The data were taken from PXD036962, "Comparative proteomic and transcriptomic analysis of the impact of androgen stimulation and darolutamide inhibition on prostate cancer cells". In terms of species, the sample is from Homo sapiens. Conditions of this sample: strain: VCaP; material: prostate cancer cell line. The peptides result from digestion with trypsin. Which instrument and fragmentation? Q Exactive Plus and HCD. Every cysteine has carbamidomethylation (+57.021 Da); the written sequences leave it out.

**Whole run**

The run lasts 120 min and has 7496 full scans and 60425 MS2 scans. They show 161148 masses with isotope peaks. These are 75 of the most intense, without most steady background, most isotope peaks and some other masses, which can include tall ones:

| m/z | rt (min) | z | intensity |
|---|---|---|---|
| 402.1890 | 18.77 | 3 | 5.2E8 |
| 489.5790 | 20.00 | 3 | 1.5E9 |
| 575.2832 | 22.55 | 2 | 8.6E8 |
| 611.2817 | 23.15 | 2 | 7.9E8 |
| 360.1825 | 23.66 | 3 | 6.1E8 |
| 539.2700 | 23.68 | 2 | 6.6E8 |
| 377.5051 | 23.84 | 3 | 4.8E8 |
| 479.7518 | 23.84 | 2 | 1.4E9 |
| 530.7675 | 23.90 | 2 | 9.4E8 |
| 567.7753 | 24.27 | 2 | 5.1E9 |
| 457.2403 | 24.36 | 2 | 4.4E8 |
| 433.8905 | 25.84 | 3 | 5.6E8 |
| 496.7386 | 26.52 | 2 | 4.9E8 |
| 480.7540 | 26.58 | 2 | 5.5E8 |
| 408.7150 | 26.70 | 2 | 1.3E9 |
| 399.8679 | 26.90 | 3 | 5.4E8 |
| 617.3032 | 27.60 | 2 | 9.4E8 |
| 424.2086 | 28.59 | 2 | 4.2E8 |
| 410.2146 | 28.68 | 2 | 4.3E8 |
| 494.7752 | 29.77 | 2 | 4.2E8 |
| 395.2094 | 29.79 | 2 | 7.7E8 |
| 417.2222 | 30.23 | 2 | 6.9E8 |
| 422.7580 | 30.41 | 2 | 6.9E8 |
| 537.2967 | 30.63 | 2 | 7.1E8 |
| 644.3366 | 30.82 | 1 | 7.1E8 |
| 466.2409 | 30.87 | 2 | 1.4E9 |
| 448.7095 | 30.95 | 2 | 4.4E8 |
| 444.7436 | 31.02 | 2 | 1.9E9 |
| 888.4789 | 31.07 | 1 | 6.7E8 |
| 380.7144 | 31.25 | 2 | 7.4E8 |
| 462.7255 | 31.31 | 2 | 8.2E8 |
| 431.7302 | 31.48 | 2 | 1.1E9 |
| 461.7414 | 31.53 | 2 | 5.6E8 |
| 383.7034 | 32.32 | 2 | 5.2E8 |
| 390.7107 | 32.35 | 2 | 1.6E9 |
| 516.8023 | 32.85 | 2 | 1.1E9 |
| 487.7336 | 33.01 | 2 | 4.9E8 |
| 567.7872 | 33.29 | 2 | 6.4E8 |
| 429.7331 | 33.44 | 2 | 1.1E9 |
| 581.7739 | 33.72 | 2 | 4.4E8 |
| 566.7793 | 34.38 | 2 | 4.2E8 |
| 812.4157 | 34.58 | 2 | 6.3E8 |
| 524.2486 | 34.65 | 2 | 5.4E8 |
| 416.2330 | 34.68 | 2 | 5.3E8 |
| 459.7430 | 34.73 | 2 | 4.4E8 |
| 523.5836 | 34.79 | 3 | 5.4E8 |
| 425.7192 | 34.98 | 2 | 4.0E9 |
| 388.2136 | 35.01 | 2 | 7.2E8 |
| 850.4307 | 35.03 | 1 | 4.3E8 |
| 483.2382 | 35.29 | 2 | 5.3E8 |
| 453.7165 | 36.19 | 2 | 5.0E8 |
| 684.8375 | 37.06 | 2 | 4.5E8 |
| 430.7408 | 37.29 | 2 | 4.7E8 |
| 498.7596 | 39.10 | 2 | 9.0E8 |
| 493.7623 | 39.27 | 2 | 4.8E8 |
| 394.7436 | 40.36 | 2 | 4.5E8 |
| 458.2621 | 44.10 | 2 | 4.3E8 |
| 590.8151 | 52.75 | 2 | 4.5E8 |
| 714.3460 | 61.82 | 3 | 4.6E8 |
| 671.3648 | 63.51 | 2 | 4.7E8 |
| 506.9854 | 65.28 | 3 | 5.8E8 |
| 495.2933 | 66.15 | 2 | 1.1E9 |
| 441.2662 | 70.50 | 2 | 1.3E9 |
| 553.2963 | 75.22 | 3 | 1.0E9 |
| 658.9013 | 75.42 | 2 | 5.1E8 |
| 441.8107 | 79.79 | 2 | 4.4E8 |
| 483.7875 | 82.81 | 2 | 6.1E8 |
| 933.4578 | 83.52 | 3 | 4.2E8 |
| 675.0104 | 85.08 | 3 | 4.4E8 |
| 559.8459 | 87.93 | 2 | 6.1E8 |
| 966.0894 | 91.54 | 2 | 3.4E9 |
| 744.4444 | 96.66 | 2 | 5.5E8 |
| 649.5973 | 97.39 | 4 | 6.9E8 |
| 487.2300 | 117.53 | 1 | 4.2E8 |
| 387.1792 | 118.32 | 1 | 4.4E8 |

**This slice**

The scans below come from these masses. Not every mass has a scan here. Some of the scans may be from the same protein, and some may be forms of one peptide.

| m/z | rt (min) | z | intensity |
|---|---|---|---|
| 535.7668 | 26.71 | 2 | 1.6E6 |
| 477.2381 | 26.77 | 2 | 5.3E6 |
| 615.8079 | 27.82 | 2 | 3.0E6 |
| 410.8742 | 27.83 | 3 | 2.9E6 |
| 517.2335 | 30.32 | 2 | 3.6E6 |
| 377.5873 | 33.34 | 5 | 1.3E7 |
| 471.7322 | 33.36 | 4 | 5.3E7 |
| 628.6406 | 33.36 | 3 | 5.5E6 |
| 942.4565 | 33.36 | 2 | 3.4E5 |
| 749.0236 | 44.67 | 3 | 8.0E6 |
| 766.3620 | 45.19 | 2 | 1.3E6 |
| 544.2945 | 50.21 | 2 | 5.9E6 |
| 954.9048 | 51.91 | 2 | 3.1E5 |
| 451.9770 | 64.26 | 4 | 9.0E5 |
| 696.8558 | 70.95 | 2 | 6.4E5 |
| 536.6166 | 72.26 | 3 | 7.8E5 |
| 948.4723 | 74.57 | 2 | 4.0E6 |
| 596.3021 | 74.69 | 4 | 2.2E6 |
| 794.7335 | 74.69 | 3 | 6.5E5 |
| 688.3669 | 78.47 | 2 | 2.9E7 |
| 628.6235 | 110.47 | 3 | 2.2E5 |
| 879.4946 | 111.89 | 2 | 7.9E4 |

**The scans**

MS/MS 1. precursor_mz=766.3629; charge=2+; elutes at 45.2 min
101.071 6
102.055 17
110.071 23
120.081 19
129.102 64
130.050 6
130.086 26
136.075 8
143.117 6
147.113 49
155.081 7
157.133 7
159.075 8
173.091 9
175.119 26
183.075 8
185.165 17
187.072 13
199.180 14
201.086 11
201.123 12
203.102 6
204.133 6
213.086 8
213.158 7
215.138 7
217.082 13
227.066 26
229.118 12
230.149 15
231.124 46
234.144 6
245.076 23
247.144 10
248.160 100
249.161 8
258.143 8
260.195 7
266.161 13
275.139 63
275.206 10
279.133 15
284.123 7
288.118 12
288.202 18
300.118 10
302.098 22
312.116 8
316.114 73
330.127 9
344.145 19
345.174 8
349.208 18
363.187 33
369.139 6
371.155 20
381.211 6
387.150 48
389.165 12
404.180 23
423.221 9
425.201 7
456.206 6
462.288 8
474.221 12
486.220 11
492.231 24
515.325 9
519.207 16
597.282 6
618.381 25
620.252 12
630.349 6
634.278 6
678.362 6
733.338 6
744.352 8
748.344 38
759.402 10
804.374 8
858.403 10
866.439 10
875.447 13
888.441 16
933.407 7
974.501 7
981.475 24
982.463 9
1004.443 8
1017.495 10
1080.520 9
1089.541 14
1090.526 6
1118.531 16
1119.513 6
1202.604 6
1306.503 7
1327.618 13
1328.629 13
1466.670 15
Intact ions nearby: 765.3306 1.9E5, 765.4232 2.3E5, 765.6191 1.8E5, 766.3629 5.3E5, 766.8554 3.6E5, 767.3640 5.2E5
Explained peaks: 175.12 y1 +R, 630.35 y5, 759.40 y6 +E, 888.44 y7 +E, 1017.50 y8 +E, 1202.60 y10 +GK, 201.09 b2 +EA, 330.13 b3 +E, 387.15 b4 +G, 183.08 b2-18, 312.12 b3-18, 369.14 b4-18, 102.06 a1, 173.09 a2, 101.07 immonium Q
Assignment: EAEGKEEELQDVR [0.90]

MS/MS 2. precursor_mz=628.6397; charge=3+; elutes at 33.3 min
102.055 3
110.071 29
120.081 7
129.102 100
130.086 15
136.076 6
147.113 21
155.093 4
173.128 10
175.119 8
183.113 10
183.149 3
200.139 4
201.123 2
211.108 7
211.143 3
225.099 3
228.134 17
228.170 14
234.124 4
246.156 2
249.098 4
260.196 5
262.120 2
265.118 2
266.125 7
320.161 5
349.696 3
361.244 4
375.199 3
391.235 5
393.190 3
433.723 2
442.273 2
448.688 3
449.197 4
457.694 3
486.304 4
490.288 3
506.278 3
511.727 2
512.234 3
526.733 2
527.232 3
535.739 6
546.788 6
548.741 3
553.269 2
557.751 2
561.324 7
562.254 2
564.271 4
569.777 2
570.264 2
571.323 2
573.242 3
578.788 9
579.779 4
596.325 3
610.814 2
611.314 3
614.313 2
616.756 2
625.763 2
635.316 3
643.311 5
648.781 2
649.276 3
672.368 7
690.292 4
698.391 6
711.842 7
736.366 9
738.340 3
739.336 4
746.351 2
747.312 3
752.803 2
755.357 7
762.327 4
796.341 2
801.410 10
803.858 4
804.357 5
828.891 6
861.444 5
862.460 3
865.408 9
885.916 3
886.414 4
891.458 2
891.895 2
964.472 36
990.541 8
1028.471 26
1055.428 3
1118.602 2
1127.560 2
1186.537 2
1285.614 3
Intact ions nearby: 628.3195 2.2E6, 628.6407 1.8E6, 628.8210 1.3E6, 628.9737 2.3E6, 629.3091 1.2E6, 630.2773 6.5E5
Explained peaks: 147.11 y1 +K, 260.20 y2 +I, 361.24 y3 +T, 490.29 y4 +E, 561.32 y5 +A, 698.39 y6 +H, 349.70 y6(2+), 861.44 y7 +Y, 1127.56 y9 +HE, 564.27 y9(2+), 1285.61 y11 +GT, 643.31 y11(2+), 711.84 y12(2+) +H, 755.36 y13(2+) +S, 828.89 y14(2+) +F, 885.92 y15(2+) +N, 228.13 b2 +LN, 375.20 b3 +F, 512.23 b9(2+), 1186.54 b10 +Y, 762.33 b13(2+) +HAE, 129.10 y1-18, 130.09 y1-17, 746.35 y13-18(2+), 211.11 b2-17, 803.86 b14-18(2+), 804.36 b14-17(2+), 200.14 a2, 102.06 immonium E, 110.07 immonium H, 120.08 immonium F, 136.08 immonium Y, 886.41 y15(2+) 13C
Assignment: LNFSHGTHEYHAETIK [0.99]

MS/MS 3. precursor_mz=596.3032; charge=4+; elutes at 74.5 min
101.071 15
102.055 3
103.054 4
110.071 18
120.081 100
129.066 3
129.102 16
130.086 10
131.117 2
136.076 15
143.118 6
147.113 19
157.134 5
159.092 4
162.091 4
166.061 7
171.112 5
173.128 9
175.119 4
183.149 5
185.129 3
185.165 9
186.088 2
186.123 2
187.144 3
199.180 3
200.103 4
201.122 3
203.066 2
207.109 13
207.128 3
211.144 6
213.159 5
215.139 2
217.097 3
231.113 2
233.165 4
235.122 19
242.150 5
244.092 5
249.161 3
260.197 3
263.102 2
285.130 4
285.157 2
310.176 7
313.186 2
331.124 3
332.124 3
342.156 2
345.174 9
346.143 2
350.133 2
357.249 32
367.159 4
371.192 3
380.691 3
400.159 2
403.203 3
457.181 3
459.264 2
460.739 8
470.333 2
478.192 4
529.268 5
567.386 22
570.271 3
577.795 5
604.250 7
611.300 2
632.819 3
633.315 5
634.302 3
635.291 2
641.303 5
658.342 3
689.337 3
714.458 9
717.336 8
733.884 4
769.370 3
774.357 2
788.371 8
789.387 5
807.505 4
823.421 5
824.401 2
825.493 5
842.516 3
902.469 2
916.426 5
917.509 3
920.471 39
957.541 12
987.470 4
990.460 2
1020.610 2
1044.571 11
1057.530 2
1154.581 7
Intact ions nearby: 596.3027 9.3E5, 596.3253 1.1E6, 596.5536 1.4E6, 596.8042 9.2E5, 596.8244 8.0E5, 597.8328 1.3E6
Explained peaks: 147.11 y1 +K, 310.18 y2 +Y, 823.42 y7, 920.47 y8 +P, 460.74 y8(2+), 1057.53 y9 +H, 529.27 y9(2+), 1154.58 y10 +P, 577.80 y10(2+), 733.88 y13(2+) +ALQ, 658.34 y18(3+), 263.10 b2 +FD, 604.25 b5 +FHG, 717.34 b6 +I, 788.37 b7 +A, 916.43 b8 +Q, 987.47 b9 +A, 129.10 y1-18, 130.09 y1-17, 403.20 y7-18(2+), 632.82 y11-18(2+), 633.32 y11-17(2+), 689.34 a6, 143.12 int GI-28, 157.13 int IA-28, 171.11 int GI, 173.13 int SL-28, 185.13 int IA, 200.10 int AQ, 201.12 int SL, 242.15 int LQ, 313.19 int IAQ, 342.16 int FHG, 400.16 int DFH, 457.18 int DFHG, 611.30 int PPESSL, 101.07 immonium Q, 102.06 immonium E, 110.07 immonium H, 120.08 immonium F, 136.08 immonium Y
Assignment: FDFHGIAQALQPHPPESSLYK [0.99]

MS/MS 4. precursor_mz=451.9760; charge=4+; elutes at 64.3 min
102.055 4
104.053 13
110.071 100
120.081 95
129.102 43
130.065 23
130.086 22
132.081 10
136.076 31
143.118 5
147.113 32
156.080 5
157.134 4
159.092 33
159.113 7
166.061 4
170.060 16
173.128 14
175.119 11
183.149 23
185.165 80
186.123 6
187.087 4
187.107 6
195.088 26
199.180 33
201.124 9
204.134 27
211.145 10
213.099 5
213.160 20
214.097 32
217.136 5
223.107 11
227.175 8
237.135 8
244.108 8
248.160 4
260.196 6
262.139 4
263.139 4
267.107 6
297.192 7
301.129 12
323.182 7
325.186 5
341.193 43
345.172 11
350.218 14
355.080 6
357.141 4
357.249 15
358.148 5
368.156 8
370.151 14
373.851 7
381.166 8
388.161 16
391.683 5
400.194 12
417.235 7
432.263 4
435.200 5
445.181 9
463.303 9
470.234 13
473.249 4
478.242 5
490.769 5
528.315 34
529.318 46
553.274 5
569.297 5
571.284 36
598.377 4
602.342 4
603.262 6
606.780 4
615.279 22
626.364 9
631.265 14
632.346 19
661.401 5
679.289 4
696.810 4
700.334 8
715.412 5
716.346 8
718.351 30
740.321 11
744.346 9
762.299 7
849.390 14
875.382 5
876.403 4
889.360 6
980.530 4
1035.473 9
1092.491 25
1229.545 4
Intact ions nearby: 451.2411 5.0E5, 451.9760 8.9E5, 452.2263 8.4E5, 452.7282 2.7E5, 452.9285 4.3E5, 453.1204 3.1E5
Explained peaks: 147.11 y1 +K, 204.13 y2 +G, 341.19 y3 +H, 470.23 y4 +E, 571.28 y5 +T, 718.35 y6 +F, 849.39 y7 +M, 1035.47 y8 +W, 1092.49 y9 +G, 1229.55 y10 +H, 615.28 y10(2+), 696.81 y11(2+) +Y, 740.32 y12(2+) +S, 213.16 b2 +VL, 129.10 y1-18, 130.09 y1-17, 186.12 y2-18, 187.11 y2-17, 323.18 y3-18, 553.27 y5-18, 700.33 y6-18, 185.17 a2, 173.13 int LS-28, 195.09 int HG, 199.18 int LL-28, 201.12 int LS, 227.18 int LL, 244.11 int GW, 267.11 int EH, 301.13 int YH, 358.15 int YHG, 368.16 int TEH, 370.15 int SYH-18, 381.17 int HGW, 388.16 int SYH, 445.18 int SYHG, 102.06 immonium E, 104.05 immonium M, 110.07 immonium H, 120.08 immonium F, 136.08 immonium Y, 159.09 immonium W
Assignment: VLLSYHGWMFTEHGK [0.99]
Looks chimeric with: VHILYVGSMPLK (3+), giving 237.14 b2, 260.20 y2, 350.22 b3, 357.25 y3, 463.30 b4, 626.36 b5, 632.35 y6

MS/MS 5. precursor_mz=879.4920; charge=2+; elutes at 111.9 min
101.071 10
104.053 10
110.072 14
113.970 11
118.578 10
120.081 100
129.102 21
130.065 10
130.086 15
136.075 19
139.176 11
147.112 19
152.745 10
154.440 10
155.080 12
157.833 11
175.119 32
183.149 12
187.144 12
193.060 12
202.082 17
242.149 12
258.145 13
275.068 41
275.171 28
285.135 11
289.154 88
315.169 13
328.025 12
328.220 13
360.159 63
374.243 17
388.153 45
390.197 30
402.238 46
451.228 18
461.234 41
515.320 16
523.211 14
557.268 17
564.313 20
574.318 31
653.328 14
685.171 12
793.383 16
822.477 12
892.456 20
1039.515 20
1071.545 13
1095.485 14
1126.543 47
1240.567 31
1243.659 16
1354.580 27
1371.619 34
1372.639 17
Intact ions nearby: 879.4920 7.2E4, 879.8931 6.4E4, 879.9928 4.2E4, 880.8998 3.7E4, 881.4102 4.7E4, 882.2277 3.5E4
Explained peaks: 147.11 y1 +K, 275.17 y2 +Q, 390.20 y3 +D, 461.23 y4 +A, 574.32 y5 +L, 1243.66 y11, 289.15 b2 +[Formyl]-IF, 402.24 b3 +L, 515.32 b4 +L, 129.10 y1-18, 130.09 y1-17, 258.15 y2-17, 374.24 a3, 328.22 int LLT, 101.07 immonium Q, 120.08 immonium F
Assignment: [Formyl]-IFLLTNNNLLLADQK [0.90]

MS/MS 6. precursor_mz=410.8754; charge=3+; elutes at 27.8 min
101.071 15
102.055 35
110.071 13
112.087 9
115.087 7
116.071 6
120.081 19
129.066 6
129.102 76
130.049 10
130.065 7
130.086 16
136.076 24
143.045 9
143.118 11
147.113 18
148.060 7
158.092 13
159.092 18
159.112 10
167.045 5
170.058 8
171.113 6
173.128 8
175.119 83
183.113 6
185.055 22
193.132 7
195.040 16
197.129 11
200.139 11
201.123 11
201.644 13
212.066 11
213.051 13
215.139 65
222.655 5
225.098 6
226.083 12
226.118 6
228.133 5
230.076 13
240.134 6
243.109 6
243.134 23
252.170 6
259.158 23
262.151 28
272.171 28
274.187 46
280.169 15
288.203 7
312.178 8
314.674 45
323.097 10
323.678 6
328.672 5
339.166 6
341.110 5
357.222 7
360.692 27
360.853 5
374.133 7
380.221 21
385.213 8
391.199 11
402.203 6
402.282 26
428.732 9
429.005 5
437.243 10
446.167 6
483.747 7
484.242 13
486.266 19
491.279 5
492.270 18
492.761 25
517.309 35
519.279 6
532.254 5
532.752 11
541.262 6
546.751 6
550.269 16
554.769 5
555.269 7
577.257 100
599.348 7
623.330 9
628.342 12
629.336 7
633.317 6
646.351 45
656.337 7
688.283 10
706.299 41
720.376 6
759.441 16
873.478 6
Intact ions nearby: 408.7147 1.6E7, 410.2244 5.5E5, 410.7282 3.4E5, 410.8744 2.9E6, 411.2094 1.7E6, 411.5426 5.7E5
Explained peaks: 175.12 y1 +R, 274.19 y2 +V, 402.28 y3 +K, 201.64 y3(2+), 517.31 y4 +D, 259.16 y4(2+), 646.35 y5 +E, 323.68 y5(2+), 759.44 y6 +L, 380.22 y6(2+), 873.48 y7 +N, 437.24 y7(2+), 230.08 b2 +DN, 158.09 y1-17, 193.13 y3-17(2+), 628.34 y5-18, 314.67 y5-18(2+), 428.73 y7-17(2+), 492.27 y8-18(2+), 492.76 y8-17(2+), 212.07 b2-18, 213.05 b2-17, 341.11 b3-17, 101.07 immonium Q, 102.06 immonium E, 112.09 immonium R-17
Assignment: DNQNLEDKVR [0.99]

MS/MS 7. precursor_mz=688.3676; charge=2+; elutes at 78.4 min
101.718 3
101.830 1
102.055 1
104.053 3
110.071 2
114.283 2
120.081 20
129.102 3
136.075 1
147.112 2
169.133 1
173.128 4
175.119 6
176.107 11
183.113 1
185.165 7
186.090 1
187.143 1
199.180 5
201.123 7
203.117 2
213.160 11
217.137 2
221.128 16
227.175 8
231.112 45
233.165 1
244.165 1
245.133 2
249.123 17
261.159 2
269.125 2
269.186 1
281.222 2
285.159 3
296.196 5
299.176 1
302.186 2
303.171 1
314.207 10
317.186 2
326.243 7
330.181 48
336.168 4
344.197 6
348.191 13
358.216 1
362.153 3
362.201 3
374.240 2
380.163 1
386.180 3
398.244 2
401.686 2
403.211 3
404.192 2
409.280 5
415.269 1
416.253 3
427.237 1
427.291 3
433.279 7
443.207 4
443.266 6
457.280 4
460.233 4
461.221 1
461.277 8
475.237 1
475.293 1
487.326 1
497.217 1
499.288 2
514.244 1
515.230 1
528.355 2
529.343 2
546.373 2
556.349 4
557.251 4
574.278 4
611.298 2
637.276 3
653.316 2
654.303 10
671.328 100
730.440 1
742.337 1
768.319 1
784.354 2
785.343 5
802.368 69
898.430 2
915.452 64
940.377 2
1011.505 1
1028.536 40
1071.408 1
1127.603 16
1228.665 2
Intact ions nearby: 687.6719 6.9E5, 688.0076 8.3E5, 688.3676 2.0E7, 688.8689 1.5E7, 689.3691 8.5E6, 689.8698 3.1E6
Explained peaks: 175.12 y1 +R, 403.21 y3 +PM, 460.23 y4 +G, 574.28 y5 +N, 671.33 y6 +P, 336.17 y6(2+), 802.37 y7 +M, 401.69 y7(2+), 915.45 y8 +L, 1028.54 y9 +L, 1127.60 y10 +V, 249.12 b2 +FT, 348.19 b3 +V, 461.28 b4 +L, 443.21 y4-17, 557.25 y5-17, 654.30 y6-17, 785.34 y7-17, 898.43 y8-17, 1011.51 y9-17, 231.11 b2-18, 330.18 b3-18, 443.27 b4-18, 556.35 b5-18, 221.13 a2, 433.28 a4, 173.13 int TV-28, 183.11 int TV-18, 185.17 int VL-28, 199.18 int LL-28, 201.12 int TV, 213.16 int VL, 217.14 int LM-28, 227.18 int LL, 245.13 int LM, 269.13 int PNG, 296.20 int TVL-18, 314.21 int TVL, 326.24 int VLL, 358.22 int LLM, 427.29 int TVLL, 457.28 int VLLM, 497.22 int PNGPM, 104.05 immonium M, 120.08 immonium F
Assignment: FTVLLMPNGPMR [0.99]

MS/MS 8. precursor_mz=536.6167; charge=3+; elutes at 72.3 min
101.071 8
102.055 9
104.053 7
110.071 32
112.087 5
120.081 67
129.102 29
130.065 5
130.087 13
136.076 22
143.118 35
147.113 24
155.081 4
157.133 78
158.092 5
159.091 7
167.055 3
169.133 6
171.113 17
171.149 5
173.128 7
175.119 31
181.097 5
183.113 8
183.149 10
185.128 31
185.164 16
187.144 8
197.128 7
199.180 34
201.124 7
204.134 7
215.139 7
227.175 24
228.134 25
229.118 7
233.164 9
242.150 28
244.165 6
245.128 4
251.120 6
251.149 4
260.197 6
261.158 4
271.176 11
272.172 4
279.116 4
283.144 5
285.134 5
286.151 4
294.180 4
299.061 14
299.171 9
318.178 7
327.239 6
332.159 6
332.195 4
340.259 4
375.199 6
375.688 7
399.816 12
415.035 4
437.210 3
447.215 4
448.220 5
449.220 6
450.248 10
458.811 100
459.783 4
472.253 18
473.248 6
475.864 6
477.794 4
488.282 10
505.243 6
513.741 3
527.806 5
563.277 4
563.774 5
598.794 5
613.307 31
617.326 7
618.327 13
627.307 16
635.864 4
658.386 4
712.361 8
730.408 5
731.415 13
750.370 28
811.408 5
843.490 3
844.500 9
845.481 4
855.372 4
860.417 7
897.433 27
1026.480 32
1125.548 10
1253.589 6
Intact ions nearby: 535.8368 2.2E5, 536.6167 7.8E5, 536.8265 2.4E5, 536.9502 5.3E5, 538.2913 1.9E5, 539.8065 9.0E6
Explained peaks: 175.12 y1 +R, 450.25 y3 +FQ, 613.31 y4 +Y, 750.37 y5 +H, 375.69 y5(2+), 897.43 y6 +F, 449.22 y6(2+), 1026.48 y7 +E, 513.74 y7(2+), 1125.55 y8 +V, 563.28 y8(2+), 598.79 y9(2+) +A, 1253.59 y10 +G, 627.31 y10(2+), 712.36 y12(2+) +GL, 185.13 b2 +AL, 242.15 b3 +G, 158.09 y1-17, 286.15 y2-17, 157.13 a2, 228.13 int GLG, 299.17 int GLGA, 101.07 immonium Q, 102.06 immonium E, 110.07 immonium H, 112.09 immonium R-17, 120.08 immonium F, 136.08 immonium Y, 563.77 y8(2+) 13C
Assignment: ALGLGAVEFHYFQR [0.99]
Looks chimeric with: ILILGLDGAGK (2+), giving 147.11 y1, 204.13 y2, 227.18 b2, 332.20 y4, 340.26 b3, 617.33 y7, 730.41 y8, 843.49 y9

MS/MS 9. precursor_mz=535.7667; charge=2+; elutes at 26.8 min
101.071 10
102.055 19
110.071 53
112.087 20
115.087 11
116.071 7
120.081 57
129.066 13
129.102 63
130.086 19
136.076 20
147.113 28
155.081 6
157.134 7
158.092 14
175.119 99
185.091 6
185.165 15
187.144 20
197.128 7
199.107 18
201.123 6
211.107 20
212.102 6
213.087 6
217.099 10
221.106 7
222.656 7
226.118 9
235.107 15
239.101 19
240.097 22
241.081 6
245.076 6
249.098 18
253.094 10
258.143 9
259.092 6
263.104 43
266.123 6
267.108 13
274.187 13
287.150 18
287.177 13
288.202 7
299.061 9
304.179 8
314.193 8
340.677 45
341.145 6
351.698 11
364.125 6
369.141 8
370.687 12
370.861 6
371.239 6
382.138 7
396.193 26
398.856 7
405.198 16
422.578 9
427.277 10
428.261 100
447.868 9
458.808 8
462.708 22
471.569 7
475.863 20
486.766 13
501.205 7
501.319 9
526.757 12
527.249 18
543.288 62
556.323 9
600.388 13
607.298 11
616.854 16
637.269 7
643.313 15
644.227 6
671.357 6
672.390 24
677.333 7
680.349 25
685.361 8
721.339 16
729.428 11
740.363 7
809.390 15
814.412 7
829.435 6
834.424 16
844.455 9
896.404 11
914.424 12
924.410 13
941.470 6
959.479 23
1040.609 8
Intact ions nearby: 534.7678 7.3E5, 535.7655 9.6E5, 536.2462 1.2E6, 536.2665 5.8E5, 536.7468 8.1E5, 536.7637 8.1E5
Explained peaks: 147.11 y1 +K, 258.14 b2 +KE, 680.35 b5 +EHR, 340.68 b5(2+), 809.39 b6 +E, 405.20 b6(2+), 924.41 b7 +D, 462.71 b7(2+), 129.10 y1-18, 130.09 y1-17, 396.19 b6-18(2+), 526.76 precursor-18(2+), 527.25 precursor-17(2+), 102.06 immonium E, 110.07 immonium H, 112.09 immonium R-17
Assignment: KEEHREDK [0.70] / another sequence or form [0.30]
Looks chimeric with: FDEHDGPVR (2+), giving 175.12 y1, 263.10 b2, 274.19 y2, 371.24 y3, 428.26 y4, 543.29 y5, 644.23 b5

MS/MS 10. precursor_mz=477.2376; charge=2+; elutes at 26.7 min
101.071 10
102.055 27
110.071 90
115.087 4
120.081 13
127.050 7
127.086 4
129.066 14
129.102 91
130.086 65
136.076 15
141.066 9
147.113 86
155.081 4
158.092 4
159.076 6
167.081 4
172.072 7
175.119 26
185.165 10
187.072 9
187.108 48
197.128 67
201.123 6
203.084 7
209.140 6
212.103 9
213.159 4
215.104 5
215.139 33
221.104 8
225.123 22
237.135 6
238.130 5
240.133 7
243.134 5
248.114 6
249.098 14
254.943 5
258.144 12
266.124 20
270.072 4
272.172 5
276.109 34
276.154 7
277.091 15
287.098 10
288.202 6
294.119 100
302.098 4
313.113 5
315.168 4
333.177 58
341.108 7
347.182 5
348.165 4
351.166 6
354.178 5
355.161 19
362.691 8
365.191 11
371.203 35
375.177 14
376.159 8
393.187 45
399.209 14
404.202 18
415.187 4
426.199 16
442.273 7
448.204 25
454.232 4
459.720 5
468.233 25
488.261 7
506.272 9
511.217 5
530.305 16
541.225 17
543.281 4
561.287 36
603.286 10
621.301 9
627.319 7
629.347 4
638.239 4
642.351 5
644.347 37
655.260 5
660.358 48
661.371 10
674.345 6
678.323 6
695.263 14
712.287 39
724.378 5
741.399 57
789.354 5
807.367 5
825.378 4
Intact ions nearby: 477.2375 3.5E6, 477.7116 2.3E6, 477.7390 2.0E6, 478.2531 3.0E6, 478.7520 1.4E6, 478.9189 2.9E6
Explained peaks: 147.11 y1 +K, 276.15 y2 +E, 333.18 y3 +G, 448.20 y4 +D, 561.29 y5 +I, 660.36 y6 +V, 399.21 y7(2+) +H, 294.12 b2 +[Formyl]-QH, 393.19 b3 +V, 506.27 b4 +I, 621.30 b5 +D, 678.32 b6 +G, 807.37 b7 +E, 129.10 y1-18, 130.09 y1-17, 258.14 y2-18, 315.17 y3-18, 543.28 y5-18, 642.35 y6-18, 276.11 b2-18, 277.09 b2-17, 375.18 b3-18, 376.16 b3-17, 488.26 b4-18, 603.29 b5-18, 789.35 b7-18, 129.07 a1, 266.12 a2, 365.19 a3, 468.23 precursor-18(2+), 159.08 int GE-28, 185.17 int VI-28, 187.07 int GE, 209.14 int HV-28, 213.16 int VI, 237.14 int HV, 302.10 int DGE, 101.07 immonium Q, 102.06 immonium E, 110.07 immonium H
Assignment: [Formyl]-QHVIDGEK [0.80] / another sequence or form [0.20]

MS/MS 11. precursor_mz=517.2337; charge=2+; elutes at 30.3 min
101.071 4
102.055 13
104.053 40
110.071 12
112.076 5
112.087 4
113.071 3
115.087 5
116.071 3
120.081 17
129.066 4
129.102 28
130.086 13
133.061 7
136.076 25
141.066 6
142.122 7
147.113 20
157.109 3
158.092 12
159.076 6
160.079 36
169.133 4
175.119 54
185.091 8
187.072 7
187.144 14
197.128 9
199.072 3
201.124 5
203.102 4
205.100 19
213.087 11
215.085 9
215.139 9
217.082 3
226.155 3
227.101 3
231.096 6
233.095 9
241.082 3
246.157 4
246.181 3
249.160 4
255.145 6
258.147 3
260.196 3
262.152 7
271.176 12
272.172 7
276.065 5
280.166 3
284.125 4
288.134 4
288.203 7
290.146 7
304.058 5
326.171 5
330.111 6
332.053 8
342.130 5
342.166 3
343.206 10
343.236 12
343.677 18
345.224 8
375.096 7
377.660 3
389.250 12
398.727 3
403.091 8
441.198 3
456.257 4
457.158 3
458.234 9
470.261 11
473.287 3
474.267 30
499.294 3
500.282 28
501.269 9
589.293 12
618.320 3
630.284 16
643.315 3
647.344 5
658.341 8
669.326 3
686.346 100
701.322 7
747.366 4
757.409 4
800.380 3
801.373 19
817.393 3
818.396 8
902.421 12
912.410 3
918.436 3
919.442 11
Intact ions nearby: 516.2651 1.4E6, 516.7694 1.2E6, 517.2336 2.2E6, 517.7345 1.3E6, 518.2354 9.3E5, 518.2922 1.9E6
Explained peaks: 175.12 y1 +R, 246.16 y2 +A, 345.22 y3 +V, 474.27 y4 +E, 589.29 y5 +D, 686.35 y6 +P, 343.68 y6(2+), 801.37 y7 +D, 902.42 y8 +T, 233.10 b2 +MT, 157.11 y1-18, 158.09 y1-17, 456.26 y4-18, 669.33 y6-17, 215.09 b2-18, 330.11 b3-18, 205.10 a2, 342.13 int PDE, 441.20 int PDEV, 457.16 int DPDE, 102.06 immonium E, 104.05 immonium M, 112.09 immonium R-17
Assignment: MTDPDEVAR [0.99]

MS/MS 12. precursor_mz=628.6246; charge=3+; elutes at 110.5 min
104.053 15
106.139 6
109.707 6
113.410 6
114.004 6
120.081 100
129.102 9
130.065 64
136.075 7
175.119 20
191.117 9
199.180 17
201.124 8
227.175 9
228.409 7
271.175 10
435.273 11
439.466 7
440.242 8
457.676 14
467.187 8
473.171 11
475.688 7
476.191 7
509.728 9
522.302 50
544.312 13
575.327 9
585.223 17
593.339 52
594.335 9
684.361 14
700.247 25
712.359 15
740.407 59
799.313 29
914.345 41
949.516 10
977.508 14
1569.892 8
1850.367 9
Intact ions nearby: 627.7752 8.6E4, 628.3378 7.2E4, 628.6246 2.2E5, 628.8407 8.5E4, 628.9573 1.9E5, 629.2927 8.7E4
Explained peaks: 175.12 y1 +R, 435.27 y3 +FI, 522.30 y4 +S, 593.34 y5 +A, 740.41 y6 +F, 585.22 b5, 700.25 b6 +D, 799.31 b7 +V, 914.35 b8 +D, 271.18 y2-17, 575.33 y5-18, 104.05 immonium M, 120.08 immonium F
Assignment: FGVEQDVDMVFASFIR plus an aluminium ion in place of three protons (+23.958 Da), site not determined [0.90]

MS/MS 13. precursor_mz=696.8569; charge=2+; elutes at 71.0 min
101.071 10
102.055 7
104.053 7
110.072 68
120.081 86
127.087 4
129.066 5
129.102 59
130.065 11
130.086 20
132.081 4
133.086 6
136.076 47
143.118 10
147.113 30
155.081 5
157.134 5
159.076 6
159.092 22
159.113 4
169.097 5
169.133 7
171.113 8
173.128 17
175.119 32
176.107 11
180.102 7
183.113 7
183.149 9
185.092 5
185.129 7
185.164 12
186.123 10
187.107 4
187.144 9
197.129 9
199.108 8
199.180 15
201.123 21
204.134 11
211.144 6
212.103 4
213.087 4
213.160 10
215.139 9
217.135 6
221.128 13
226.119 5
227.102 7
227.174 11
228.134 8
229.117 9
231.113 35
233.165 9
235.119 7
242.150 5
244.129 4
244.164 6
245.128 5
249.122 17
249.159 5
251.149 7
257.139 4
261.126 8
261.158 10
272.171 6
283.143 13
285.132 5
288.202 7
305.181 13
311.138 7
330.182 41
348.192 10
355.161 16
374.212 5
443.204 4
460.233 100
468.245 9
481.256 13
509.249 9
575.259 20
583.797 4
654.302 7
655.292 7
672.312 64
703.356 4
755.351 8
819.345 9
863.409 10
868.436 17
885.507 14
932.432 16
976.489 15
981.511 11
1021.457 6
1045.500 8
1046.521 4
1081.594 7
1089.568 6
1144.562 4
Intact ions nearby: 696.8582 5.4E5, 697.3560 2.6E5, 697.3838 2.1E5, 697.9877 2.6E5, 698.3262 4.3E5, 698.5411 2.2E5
Relative to scan 7, the neutral mass is about 16.98 Da heavier. Recurring here: scan 7's b2, b3, y1 and y4. Shifted by that mass: that scan's y7 to 819.35, y8 to 932.43.
Explained peaks: 175.12 y1 +R, 460.23 y4 +GPM, 575.26 y5 +N[Deamidated], 672.31 y6 +P, 819.35 y7 +M[Oxidation], 932.43 y8 +L, 249.12 b2 +FT, 348.19 b3 +V, 443.20 y4-17, 655.29 y6-17, 755.35 y7-64, 868.44 y8-64, 981.51 y9-64, 231.11 b2-18, 330.18 b3-18, 221.13 a2, 374.21 int LLM[Oxidation], 104.05 immonium M, 120.08 immonium F
Assignment: FTVLLM[Oxidation]PN[Deamidated]GPMR [0.99]

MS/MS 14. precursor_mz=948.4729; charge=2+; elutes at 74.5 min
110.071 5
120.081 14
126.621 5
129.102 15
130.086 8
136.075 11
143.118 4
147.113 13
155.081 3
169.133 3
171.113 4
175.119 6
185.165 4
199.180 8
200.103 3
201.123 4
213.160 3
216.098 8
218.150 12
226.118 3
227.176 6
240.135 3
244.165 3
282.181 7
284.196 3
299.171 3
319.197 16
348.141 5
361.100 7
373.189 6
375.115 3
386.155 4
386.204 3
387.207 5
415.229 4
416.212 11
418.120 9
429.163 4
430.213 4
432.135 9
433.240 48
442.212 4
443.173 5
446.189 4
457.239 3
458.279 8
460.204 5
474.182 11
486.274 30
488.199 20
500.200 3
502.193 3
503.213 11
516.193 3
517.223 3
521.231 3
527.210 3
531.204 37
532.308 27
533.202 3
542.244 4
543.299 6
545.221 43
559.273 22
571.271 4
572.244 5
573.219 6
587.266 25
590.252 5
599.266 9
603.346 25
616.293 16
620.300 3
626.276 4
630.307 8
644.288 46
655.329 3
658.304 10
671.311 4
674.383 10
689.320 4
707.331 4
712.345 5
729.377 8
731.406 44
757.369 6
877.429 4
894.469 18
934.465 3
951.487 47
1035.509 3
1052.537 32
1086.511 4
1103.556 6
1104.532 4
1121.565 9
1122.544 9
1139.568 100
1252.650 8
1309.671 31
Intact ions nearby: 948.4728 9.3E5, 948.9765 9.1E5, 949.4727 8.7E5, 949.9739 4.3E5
Explained peaks: none
Assignment: unknown

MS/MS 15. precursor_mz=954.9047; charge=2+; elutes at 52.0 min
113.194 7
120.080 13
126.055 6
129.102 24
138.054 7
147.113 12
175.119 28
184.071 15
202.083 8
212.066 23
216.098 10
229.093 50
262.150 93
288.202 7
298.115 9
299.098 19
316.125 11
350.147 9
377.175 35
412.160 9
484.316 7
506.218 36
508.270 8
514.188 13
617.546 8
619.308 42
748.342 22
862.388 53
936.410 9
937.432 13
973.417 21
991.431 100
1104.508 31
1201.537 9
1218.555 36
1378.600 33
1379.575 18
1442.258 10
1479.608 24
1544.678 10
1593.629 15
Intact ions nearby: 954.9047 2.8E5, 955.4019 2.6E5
Explained peaks: 175.12 y1 +R, 262.15 y2 +S, 377.18 y3 +D, 506.22 y4 +E, 619.31 y5 +L, 748.34 y6 +E, 862.39 y7 +N, 991.43 y8 +E, 1104.51 y9 +I, 1218.56 y10 +N, 1378.60 y11 +C, 229.09 b2 +NN, 316.13 b3 +S, 973.42 y8-18, 1201.54 y10-17, 212.07 b2-17, 298.12 b3-18, 299.10 b3-17, 412.16 b4-18, 514.19 b5-17, 184.07 int NS-18, 202.08 int NS, 216.10 int NT
Assignment: NNSNTCNIENELEDSR [0.99]

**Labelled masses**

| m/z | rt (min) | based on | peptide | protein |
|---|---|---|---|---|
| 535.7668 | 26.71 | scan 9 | KEEHREDK (uncertain) | ATAD2, if the peptide is right |
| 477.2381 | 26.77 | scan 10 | [Formyl]-QHVIDGEK (uncertain) | PA2G4, if the peptide is right |
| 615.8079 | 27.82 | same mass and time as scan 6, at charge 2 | DNQNLEDKVR | HOMER2 |
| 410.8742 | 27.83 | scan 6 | DNQNLEDKVR | HOMER2 |
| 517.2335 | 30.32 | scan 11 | MTDPDEVAR | ERG (or a close relative) |
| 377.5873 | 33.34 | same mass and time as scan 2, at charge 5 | LNFSHGTHEYHAETIK | PKM |
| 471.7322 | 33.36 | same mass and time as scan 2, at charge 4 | LNFSHGTHEYHAETIK | PKM |
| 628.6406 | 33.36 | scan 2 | LNFSHGTHEYHAETIK | PKM |
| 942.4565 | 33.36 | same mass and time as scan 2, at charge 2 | LNFSHGTHEYHAETIK | PKM |
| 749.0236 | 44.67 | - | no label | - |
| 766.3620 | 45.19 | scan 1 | EAEGKEEELQDVR | a variant or close relative of GRIPAP1 |
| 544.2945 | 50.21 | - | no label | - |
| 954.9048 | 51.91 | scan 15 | NNSNTCNIENELEDSR | ATAD2 |
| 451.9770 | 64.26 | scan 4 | VLLSYHGWMFTEHGK | CPT1A |
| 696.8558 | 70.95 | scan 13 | FTVLLM[Oxidation]PN[Deamidated]GPMR | PA2G4 |
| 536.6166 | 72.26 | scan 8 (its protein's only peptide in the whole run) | ALGLGAVEFHYFQR | TRMT13 (rests on one peptide) |
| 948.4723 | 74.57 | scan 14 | no label | - |
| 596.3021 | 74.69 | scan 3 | FDFHGIAQALQPHPPESSLYK | ERG |
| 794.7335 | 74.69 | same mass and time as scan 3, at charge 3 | FDFHGIAQALQPHPPESSLYK | ERG |
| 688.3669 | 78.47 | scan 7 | FTVLLMPNGPMR | PA2G4 |
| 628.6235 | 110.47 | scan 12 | FGVEQDVDMVFASFIR + an aluminium ion in place of three protons (+23.958 Da) (site open) | PKM |
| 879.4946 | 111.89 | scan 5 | [Formyl]-IFLLTNNNLLLADQK | MYO1B |

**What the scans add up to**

- Scans 2 and 12: 2 peptides of Pyruvate kinase PKM (PKM, P14618). These scans cover residues 74-89 and 231-246 of its 531 residues.
- Scans 3 and 11: 2 peptides of Transcriptional regulator ERG (ERG, P11308). These scans cover residues 341-349 and 390-410 of its 479 residues. 1 of the peptides could also come from a close relative.